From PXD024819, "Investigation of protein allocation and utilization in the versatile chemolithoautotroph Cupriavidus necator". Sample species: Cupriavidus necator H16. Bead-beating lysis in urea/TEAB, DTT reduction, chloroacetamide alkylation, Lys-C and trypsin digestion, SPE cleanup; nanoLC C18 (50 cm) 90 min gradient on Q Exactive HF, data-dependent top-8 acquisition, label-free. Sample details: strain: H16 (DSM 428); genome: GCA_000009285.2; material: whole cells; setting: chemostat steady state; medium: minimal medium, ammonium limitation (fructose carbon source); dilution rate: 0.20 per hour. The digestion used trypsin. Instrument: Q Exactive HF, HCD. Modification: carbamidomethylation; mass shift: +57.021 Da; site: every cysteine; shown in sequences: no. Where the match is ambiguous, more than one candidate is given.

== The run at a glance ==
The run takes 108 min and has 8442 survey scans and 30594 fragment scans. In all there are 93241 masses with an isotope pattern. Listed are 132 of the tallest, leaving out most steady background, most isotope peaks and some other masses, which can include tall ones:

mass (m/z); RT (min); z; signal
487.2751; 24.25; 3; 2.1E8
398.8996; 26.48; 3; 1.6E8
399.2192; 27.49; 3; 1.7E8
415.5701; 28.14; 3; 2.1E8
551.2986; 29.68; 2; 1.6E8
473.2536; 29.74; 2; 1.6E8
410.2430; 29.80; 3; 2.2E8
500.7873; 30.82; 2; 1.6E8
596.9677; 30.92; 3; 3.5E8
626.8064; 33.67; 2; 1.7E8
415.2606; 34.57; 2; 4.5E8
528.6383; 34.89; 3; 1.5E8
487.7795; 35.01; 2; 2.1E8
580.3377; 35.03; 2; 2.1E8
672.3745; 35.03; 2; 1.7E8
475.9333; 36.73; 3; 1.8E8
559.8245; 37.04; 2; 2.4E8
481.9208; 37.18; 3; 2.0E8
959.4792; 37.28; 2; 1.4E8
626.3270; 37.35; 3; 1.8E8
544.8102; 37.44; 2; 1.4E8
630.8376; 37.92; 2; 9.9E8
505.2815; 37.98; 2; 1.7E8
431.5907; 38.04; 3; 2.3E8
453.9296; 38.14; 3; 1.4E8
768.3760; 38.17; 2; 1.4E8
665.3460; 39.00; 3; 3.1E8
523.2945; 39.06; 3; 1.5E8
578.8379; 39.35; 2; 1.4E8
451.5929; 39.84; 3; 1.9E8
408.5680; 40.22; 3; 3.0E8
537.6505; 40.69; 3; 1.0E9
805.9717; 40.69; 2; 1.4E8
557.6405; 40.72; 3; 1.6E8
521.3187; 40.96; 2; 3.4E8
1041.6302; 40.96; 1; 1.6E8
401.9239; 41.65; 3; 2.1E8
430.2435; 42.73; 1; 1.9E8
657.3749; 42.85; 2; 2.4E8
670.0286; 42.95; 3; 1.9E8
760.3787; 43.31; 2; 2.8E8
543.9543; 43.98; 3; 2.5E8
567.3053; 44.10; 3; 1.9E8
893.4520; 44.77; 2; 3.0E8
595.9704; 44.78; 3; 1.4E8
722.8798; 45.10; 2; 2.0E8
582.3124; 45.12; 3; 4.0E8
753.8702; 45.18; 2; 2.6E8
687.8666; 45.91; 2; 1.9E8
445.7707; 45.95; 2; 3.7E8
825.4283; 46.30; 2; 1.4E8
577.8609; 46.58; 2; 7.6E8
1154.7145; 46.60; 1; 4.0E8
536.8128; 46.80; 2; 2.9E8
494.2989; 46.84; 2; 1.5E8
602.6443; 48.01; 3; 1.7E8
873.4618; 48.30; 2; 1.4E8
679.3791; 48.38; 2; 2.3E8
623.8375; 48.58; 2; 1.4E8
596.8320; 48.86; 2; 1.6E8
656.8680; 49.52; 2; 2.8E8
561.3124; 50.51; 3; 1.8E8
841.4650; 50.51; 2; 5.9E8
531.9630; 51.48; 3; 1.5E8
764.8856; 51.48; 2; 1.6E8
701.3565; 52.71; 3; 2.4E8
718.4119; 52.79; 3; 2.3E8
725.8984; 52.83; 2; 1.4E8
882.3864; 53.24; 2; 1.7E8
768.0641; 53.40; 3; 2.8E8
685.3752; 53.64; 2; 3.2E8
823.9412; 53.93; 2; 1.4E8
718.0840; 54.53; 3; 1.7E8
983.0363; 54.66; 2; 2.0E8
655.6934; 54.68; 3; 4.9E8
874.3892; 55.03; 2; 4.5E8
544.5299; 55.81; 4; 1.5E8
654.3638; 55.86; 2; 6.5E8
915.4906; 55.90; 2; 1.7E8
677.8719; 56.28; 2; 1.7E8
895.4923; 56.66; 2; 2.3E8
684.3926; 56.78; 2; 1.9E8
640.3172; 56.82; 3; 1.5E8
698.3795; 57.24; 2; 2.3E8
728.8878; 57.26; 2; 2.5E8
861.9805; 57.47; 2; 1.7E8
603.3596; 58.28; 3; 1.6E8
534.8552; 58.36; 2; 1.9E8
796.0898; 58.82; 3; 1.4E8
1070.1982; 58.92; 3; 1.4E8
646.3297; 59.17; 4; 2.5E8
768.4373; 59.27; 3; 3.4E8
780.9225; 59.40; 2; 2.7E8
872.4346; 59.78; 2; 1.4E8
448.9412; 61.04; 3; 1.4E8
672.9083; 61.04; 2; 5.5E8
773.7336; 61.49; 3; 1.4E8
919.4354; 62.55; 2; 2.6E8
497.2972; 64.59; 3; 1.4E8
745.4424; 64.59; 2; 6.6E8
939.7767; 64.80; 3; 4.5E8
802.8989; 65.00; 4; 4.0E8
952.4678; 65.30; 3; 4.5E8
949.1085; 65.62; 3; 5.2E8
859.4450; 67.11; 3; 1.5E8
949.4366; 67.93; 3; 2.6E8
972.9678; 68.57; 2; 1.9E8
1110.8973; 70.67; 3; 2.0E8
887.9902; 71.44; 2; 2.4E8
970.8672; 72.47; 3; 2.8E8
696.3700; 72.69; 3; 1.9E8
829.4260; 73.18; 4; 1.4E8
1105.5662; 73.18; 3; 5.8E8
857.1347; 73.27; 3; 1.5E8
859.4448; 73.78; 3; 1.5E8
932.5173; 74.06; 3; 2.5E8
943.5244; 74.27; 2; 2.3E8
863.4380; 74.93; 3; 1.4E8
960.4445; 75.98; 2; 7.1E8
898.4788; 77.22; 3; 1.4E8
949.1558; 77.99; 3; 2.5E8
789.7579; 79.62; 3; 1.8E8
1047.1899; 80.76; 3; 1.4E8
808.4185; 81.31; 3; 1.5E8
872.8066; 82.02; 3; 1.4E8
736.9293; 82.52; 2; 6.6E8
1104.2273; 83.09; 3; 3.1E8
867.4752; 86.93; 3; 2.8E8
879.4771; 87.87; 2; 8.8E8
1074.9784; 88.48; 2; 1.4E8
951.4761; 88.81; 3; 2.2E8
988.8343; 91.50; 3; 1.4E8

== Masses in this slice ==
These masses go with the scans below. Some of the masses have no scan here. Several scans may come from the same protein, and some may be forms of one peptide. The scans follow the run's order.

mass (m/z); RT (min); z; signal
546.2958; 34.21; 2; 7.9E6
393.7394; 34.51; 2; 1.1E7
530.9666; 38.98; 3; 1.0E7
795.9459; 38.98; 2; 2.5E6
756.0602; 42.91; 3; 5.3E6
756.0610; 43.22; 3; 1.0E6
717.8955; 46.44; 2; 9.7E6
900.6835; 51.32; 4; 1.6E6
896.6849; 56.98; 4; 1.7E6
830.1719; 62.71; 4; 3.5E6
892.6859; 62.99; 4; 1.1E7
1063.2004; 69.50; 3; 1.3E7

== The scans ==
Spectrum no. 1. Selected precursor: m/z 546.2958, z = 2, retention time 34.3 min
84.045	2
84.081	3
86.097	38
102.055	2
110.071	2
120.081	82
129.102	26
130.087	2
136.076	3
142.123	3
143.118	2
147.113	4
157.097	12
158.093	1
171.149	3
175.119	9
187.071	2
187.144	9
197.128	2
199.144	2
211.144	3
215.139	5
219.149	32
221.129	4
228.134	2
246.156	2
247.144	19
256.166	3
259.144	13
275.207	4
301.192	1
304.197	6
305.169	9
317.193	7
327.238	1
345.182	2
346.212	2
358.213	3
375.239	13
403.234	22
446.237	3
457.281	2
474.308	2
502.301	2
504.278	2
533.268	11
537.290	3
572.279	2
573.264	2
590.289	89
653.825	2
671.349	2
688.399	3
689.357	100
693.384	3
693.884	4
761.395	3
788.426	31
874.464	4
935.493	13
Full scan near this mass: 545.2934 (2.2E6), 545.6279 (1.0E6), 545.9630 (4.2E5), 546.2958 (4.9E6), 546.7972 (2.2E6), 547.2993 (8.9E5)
ID: GVFVVGSEAAR
Match confidence: near certain
Protein: Glutamate dehydrogenase (gdhA1, Q0KEF0)
Fragment ions:
E-H2O immonium	84.05
E immonium	102.06
F immonium	120.08
a2	129.10
b2	157.10
y1-NH3	158.09
int(VV-CO)	171.15
y1	175.12
int(VV)	199.14
int(VF-CO)	219.15
y2	246.16
int(VF)	247.14
int(VVG)	256.17
y3	317.19
y7²⁺	345.18
int(VFV)	346.21
a4	375.24
b4	403.23
y4	446.24
a5	474.31
b5	502.30
y5	533.27
prec-H2O²⁺	537.29
y6-H2O	572.28
y6-NH3	573.26
y6	590.29
y7-H2O	671.35
y7	689.36
y8	788.43
y9	935.49

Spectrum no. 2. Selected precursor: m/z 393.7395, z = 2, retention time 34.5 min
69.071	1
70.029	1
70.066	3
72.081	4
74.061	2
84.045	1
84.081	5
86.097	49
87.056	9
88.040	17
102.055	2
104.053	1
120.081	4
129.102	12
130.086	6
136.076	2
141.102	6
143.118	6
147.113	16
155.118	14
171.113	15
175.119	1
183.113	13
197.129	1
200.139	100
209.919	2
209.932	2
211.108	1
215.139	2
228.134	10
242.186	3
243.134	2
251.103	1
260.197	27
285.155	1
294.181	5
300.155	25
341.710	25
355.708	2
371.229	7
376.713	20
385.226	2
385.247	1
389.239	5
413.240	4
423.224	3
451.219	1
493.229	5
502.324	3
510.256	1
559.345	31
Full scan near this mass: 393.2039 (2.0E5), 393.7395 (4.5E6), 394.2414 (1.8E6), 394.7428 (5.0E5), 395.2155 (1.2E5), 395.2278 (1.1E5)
ID: NLGLEIK
Match confidence: likely
Other contenders: NIGLEIK, long shot
Protein: Glutamate dehydrogenase (gdhA1, Q0KEF0)
Fragment ions (best match):
E-H2O immonium	84.05
K-NH3 immonium	84.08
L/I immonium	86.10
a1	87.06
E immonium	102.06
y1-H2O	129.10
y1-NH3	130.09
int(LG-CO)	143.12
y1	147.11
int(LG)	171.11
a2	200.14
b2-NH3	211.11
int(LE-CO)	215.14
b2	228.13
y2-H2O	242.19
int(LE)	243.13
y2	260.20
b3	285.16
int(GLE)	300.16
y3-H2O	371.23
prec-NH3²⁺	385.23
y3	389.24
int(LGLE)	413.24
y4	502.32
b5-NH3	510.26
y5	559.35

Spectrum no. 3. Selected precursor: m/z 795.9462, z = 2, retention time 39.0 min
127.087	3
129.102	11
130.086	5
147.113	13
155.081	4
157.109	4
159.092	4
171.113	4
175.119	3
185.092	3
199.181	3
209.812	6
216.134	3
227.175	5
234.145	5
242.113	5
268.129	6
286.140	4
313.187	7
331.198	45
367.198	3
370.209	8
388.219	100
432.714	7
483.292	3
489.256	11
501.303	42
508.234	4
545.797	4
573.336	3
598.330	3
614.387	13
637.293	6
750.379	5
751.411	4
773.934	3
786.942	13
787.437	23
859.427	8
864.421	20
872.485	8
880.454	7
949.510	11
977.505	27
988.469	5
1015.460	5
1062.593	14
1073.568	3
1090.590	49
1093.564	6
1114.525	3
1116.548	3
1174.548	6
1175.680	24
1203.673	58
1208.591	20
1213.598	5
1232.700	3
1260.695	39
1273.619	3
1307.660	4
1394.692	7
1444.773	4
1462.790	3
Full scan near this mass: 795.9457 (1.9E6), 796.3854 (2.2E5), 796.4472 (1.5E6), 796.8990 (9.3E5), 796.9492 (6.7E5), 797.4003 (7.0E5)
ID: RYTSEINIIIGPSK
Match confidence: near certain
Protein: Glutamate dehydrogenase (gdhA1, Q0KEF0)
Fragment ions:
int(GP-CO)	127.09
y1-H2O	129.10
y1-NH3	130.09
y1	147.11
int(GP)	155.08
int(IG)	171.11
int(PS)	185.09
int(II-CO)	199.18
y2-H2O	216.13
int(II)	227.18
y2	234.15
int(GPS)	242.11
y3-H2O	313.19
y3	331.20
y4-H2O	370.21
y4	388.22
b7²⁺	432.71
y5-H2O	483.29
b8²⁺	489.26
y5	501.30
b9²⁺	545.80
y6	614.39
b5	637.29
b6	750.38
prec-H2O²⁺	786.94
prec-NH3²⁺	787.44
b7	864.42
a8	949.51
b8	977.51
a9	1062.59
b9-NH3	1073.57
b9	1090.59
a10	1175.68
b10	1203.67
a11	1232.70
b11	1260.70
b13	1444.77

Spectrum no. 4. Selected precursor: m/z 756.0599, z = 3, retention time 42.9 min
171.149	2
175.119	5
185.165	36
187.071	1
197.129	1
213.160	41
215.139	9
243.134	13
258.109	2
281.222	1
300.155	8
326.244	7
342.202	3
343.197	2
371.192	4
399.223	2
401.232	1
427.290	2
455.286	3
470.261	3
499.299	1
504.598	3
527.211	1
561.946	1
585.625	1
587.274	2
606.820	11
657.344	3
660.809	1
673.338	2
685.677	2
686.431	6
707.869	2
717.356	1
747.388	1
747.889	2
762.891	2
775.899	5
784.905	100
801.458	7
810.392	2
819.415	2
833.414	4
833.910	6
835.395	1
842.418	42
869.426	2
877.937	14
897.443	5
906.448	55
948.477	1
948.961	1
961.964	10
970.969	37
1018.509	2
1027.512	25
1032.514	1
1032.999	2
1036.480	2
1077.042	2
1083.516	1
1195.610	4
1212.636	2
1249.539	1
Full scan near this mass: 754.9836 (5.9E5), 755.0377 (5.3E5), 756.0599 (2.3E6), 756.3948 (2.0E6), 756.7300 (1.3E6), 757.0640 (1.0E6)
ID: LVIEGANGPTTPEADDILRER
Match confidence: very likely
Protein: Glutamate dehydrogenase (gdhA1, Q0KEF0) (or a close relative)
Fragment ions:
y1	175.12
a2	185.17
int(EG)	187.07
b2	213.16
int(IE-CO)	215.14
int(IE)	243.13
int(EGA)	258.11
int(IEG)	300.16
b3	326.24
int(VIE)	342.20
int(IEGA)	371.19
int(VIEG)	399.22
y6²⁺	401.23
a4	427.29
b4	455.29
y5	686.43
y6	801.46
y15-H2O²⁺	833.41
y15-NH3²⁺	833.91
y15²⁺	842.42
y16-NH3²⁺	869.43
y16²⁺	877.94
y17-H2O²⁺	897.44
y17²⁺	906.45
y18-H2O²⁺	961.96
y18²⁺	970.97
y19-H2O²⁺	1018.51
y19²⁺	1027.51
y20²⁺	1077.04
y10-H2O	1195.61

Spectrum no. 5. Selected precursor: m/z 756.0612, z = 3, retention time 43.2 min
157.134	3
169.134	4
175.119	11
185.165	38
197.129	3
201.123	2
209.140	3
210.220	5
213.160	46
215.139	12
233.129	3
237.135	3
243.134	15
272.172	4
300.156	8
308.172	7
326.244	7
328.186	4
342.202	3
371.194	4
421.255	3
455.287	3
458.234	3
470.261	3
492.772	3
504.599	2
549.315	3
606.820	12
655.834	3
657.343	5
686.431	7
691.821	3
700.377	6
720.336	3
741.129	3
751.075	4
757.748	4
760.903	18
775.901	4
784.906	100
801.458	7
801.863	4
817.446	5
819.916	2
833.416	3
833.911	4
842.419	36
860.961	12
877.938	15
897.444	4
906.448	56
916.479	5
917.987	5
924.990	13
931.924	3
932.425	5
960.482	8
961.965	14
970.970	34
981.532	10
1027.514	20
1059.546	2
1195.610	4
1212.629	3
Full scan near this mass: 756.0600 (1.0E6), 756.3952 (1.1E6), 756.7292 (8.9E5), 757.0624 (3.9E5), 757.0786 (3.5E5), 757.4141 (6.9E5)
Same precursor as scan 4 and at about the same time. Shared peaks include scan 4's y1, y5, y6, y15²⁺, y16²⁺, y17²⁺, y18²⁺ and y19²⁺.
ID: LVIEGANGPTTPEADDILRER
Match confidence: very likely
Protein: Glutamate dehydrogenase (gdhA1, Q0KEF0) (or a close relative)
Fragment ions:
y1	175.12
a2	185.17
b2	213.16
int(IE-CO)	215.14
int(IE)	243.13
int(IEG)	300.16
b3	326.24
int(VIE)	342.20
int(IEGA)	371.19
b4	455.29
y5	686.43
y6	801.46
y15-H2O²⁺	833.42
y15-NH3²⁺	833.91
y15²⁺	842.42
y16²⁺	877.94
y17-H2O²⁺	897.44
y17²⁺	906.45
y7	916.48
y18-H2O²⁺	961.97
y18²⁺	970.97
y19²⁺	1027.51
y10-H2O	1195.61

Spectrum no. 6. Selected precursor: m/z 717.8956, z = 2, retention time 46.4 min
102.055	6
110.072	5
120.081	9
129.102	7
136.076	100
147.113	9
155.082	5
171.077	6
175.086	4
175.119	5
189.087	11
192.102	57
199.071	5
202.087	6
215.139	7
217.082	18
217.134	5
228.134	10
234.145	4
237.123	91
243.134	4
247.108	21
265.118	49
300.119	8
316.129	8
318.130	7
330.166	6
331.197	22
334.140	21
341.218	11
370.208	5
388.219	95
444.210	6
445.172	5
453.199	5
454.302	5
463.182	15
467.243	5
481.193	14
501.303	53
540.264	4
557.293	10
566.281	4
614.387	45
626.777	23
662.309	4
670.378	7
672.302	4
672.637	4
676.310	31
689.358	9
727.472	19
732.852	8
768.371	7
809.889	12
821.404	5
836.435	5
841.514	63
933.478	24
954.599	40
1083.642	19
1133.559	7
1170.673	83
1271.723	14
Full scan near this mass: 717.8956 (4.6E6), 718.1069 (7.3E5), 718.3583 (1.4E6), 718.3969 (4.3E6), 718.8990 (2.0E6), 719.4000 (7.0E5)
Against scan 3, the neutral mass is about 156.10 Da lighter. Shared peaks include scan 3's y1, y2, y3, y4, y5 and y6. Moved by the same mass: that scan's b5 to 481.19 (b4 here), b8 to 821.40 (b7 here).
ID: YTSEINIIIGPSK
Match confidence: near certain
Protein: Glutamate dehydrogenase (gdhA1, Q0KEF0)
Fragment ions:
E immonium	102.06
y1-H2O	129.10
Y immonium	136.08
y1	147.11
int(GP)	155.08
int(TS-H2O)	171.08
int(TS)	189.09
int(SE-H2O)	199.07
int(EI-CO)	215.14
int(SE)	217.08
int(IN)	228.13
y2	234.15
a2	237.12
int(EI)	243.13
b2-H2O	247.11
b2	265.12
int(TSE-H2O)	300.12
int(TSE)	318.13
int(SEI)	330.17
y3	331.20
b3-H2O	334.14
int(INI)	341.22
y4-H2O	370.21
y4	388.22
int(SEIN)	444.21
a4	453.20
int(INII)	454.30
b4-H2O	463.18
b4	481.19
y5	501.30
y6	614.39
y7	727.47
b7	821.40
y8	841.51
y9	954.60
y10	1083.64
y11	1170.67
y12	1271.72

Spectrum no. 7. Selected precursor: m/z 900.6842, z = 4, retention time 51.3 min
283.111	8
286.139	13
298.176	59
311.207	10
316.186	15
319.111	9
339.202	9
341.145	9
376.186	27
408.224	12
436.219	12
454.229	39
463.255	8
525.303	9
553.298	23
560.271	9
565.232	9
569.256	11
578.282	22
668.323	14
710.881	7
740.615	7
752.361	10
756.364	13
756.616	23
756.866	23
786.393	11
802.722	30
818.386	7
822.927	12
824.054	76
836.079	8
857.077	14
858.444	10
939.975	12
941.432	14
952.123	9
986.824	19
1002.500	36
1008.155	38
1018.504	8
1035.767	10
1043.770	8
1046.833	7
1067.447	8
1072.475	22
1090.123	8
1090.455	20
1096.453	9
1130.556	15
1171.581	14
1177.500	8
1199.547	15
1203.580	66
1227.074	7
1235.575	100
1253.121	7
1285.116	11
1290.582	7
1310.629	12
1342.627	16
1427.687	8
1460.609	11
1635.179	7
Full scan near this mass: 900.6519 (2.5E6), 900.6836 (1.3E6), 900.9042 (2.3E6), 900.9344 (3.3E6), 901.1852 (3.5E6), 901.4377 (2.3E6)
ID: TTLFDPAGLDVPAM(ox)M(ox)EYASHSGTIEGFRGEVLR
Match confidence: very likely
Protein: Glutamate dehydrogenase (gdhA1, Q0KEF0)
Fragment ions:
int(GLD)	286.14
b3-H2O	298.18
b3	316.19
int(PAGL)	339.20
int(DPAG)	341.15
int(LFD)	376.19
int(PAGLD)	454.23
b4	463.26
int(PAGLDV)	553.30
b5-H2O	560.27
b5	578.28
y13²⁺	710.88
y15²⁺	822.93
y22³⁺	824.05
y23³⁺	857.08
y16²⁺	858.44
y17²⁺	939.98
y26³⁺	952.12
y28³⁺	1008.16
y22-CH4SO²⁺	1203.58
y22-NH3²⁺	1227.07
y22²⁺	1235.58
y23-CH4SO²⁺	1253.12
y23²⁺	1285.12
y24-CH4SO²⁺	1310.63
y24²⁺	1342.63
y26²⁺	1427.69

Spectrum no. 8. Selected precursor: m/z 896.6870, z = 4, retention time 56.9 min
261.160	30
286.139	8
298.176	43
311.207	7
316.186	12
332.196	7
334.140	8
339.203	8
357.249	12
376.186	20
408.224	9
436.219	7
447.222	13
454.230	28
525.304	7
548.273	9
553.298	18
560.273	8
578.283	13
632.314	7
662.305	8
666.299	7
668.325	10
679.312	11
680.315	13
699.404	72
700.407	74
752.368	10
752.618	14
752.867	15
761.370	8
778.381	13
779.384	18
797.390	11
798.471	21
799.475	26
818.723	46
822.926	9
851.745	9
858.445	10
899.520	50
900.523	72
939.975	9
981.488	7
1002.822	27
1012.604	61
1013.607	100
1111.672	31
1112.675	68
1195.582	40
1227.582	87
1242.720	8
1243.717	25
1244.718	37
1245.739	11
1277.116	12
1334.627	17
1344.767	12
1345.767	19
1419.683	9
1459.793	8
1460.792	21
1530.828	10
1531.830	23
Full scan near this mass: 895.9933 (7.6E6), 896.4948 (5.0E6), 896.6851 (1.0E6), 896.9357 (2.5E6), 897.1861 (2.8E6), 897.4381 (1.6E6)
ID: TTLFDPAGLDVPAMM(ox)EYASHSGTIEGFRGEVLR
Match confidence: toss-up
Other contenders: TTLFDPAGLDVPAM(ox)MEYASHSGTIEGFRGEVLR, toss-up
Protein: Glutamate dehydrogenase (gdhA1, Q0KEF0)
Fragment ions (best match):
int(GLD)	286.14
b3-H2O	298.18
b3	316.19
int(EGF)	334.14
int(PAGL)	339.20
int(LFD)	376.19
int(PAGLD)	454.23
int(PAGLDV)	553.30
b5-H2O	560.27
b5	578.28
y22³⁺	818.72
y15²⁺	822.93
y23³⁺	851.75
y16²⁺	858.45
y17²⁺	939.98
y28³⁺	1002.82
y22-CH4SO²⁺	1195.58
y22²⁺	1227.58
y23²⁺	1277.12
y24²⁺	1334.63
y26²⁺	1419.68
Looks chimeric with: LFADTMVITVPASSPIK/2 at m/z 895.49, with b2 261.16, b3 332.20, y3 357.25, b4 447.22, b5 548.27, b6 679.31, y7 699.40, b7 778.38, y8 798.47, y9 899.52, y10 1012.60, y11 1111.67, y12 1242.72

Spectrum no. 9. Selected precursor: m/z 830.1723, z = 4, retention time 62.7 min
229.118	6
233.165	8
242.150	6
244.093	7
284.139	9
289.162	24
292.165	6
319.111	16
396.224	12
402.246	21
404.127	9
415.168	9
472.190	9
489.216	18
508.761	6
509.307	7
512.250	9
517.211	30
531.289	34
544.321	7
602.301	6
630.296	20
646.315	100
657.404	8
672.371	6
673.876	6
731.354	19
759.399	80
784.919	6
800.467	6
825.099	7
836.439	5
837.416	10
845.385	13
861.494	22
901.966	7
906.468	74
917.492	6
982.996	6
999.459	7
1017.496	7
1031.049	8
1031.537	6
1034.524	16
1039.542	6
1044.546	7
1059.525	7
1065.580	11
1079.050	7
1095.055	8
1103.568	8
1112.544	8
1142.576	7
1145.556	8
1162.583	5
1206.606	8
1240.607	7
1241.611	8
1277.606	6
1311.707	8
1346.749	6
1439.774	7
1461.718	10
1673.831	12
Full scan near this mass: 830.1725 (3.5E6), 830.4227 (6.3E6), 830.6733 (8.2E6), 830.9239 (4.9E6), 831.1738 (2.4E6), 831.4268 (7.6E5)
ID: unknown

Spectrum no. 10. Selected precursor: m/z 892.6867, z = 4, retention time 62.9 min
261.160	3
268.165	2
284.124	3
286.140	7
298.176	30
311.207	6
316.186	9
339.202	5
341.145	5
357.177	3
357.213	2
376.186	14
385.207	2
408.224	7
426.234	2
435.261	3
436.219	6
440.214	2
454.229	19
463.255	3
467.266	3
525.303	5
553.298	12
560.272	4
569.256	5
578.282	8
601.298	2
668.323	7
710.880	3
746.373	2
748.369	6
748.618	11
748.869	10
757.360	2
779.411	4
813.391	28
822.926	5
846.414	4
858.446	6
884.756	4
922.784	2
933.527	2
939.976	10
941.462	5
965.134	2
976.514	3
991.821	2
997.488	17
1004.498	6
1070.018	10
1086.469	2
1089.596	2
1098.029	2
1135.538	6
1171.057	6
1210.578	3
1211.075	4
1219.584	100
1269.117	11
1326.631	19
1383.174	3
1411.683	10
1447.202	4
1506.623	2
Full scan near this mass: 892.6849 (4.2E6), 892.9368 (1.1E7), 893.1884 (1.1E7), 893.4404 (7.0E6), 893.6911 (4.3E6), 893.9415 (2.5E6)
Compared with scan 7, the neutral mass is about 31.99 Da lighter. The peaks in common include that scan's b3, b4, b5, y13²⁺, y15²⁺, y16²⁺ and y17²⁺. Moved by the same mass, divided by the ion's charge: scan 7's y22²⁺ to 1219.58, y22³⁺ to 813.39, y23²⁺ to 1269.12, y23³⁺ to 846.41, y24²⁺ to 1326.63.
ID: TTLFDPAGLDVPAMMEYASHSGTIEGFRGEVLR
Match confidence: near certain
Protein: Glutamate dehydrogenase (gdhA1, Q0KEF0)
Fragment ions:
int(LF)	261.16
int(VPA)	268.17
int(DPA)	284.12
int(GLD)	286.14
b3-H2O	298.18
b3	316.19
int(PAGL)	339.20
int(DPAG)	341.15
int(AGLD)	357.18
int(LFD)	376.19
int(GLDV)	385.21
y11³⁺	426.23
a4	435.26
int(PAGLD)	454.23
b4	463.26
y8²⁺	467.27
int(PAGLDV)	553.30
b5-H2O	560.27
b5	578.28
y13²⁺	710.88
b7	746.37
y20³⁺	757.36
y14²⁺	779.41
y22³⁺	813.39
y15²⁺	822.93
y23³⁺	846.41
y16²⁺	858.45
y24³⁺	884.76
y8	933.53
y17²⁺	939.98
y26³⁺	941.46
y27³⁺	965.13
y28³⁺	997.49
y18²⁺	1004.50
y19²⁺	1070.02
y20²⁺	1135.54
y21²⁺	1171.06
y22-H2O²⁺	1210.58
y22-NH3²⁺	1211.08
y22²⁺	1219.58
y23²⁺	1269.12
y24²⁺	1326.63
y25²⁺	1383.17
y26²⁺	1411.68
y27²⁺	1447.20

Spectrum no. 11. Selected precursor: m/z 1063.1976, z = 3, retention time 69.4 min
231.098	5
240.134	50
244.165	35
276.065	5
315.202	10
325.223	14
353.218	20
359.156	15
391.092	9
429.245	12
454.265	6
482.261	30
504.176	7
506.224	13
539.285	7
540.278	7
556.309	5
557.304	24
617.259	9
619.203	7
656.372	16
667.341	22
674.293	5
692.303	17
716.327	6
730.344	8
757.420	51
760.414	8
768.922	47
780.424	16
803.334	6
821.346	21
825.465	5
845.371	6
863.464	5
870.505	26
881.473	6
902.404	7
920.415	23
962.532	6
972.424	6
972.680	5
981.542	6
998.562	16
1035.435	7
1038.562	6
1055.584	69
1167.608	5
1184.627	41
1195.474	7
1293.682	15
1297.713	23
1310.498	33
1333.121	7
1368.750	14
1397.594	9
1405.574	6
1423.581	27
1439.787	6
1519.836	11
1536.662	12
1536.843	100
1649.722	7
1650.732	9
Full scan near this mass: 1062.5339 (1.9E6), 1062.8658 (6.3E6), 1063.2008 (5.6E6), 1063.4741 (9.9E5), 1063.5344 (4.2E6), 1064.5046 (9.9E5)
ID: TEQFWEVDCDILIPAALEGQITVQNAPK selected as M+2
Match confidence: near certain
Protein: Glutamate dehydrogenase (gdhA1, Q0KEF0)
Fragment ions:
b2	231.10
int(PAA)	240.13
y2	244.17
int(DC)	276.07
y3	315.20
int(IPAA)	353.22
b3	359.16
int(DCD)	391.09
y4	429.25
int(PAALE)	482.26
int(EVDC)	504.18
b4	506.22
int(PAALEG)	539.29
y5-NH3	540.28
y5	557.30
y6	656.37
b5-H2O	674.29
b5	692.30
y7	757.42
y15-NH3²⁺	760.41
y15²⁺	768.92
b6-H2O	803.33
b6	821.35
y16²⁺	825.47
y8	870.51
b7-H2O	902.40
b7	920.42
y9-NH3	981.54
y9	998.56
b8	1035.44
y10-NH3	1038.56
y10	1055.58
y11-NH3	1167.61
y11	1184.63
b9	1195.47
y12	1297.71
b10	1310.50
y13	1368.75
b11-H2O	1405.57
b11	1423.58
y14	1439.79
b12	1536.66
y15	1536.84

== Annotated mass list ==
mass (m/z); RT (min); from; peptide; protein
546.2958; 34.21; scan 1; GVFVVGSEAAR; gdhA1
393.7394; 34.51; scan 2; NLGLEIK (I or L uncertain); gdhA1
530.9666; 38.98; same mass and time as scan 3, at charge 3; RYTSEINIIIGPSK; gdhA1
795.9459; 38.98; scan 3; RYTSEINIIIGPSK; gdhA1
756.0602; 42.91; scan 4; LVIEGANGPTTPEADDILRER; gdhA1 (or a close relative)
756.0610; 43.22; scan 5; LVIEGANGPTTPEADDILRER; gdhA1 (or a close relative)
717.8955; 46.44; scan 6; YTSEINIIIGPSK; gdhA1
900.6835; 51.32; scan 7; TTLFDPAGLDVPAM(ox)M(ox)EYASHSGTIEGFRGEVLR; gdhA1
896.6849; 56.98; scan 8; TTLFDPAGLDVPAMM(ox)EYASHSGTIEGFRGEVLR (site uncertain); gdhA1
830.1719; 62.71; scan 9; no label; -
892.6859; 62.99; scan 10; TTLFDPAGLDVPAMMEYASHSGTIEGFRGEVLR; gdhA1
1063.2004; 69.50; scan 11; TEQFWEVDCDILIPAALEGQITVQNAPK selected as M+2; gdhA1

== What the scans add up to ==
- Scans 1, 2, 3, 4, 5, 6, 7, 8, 10 and 11: 7 peptides of Glutamate dehydrogenase (gdhA1, Q0KEF0). These scans cover residues 147-160, 213-230, 265-325 and 330-350 of its 435 residues. 1 of the peptides could also come from a close relative.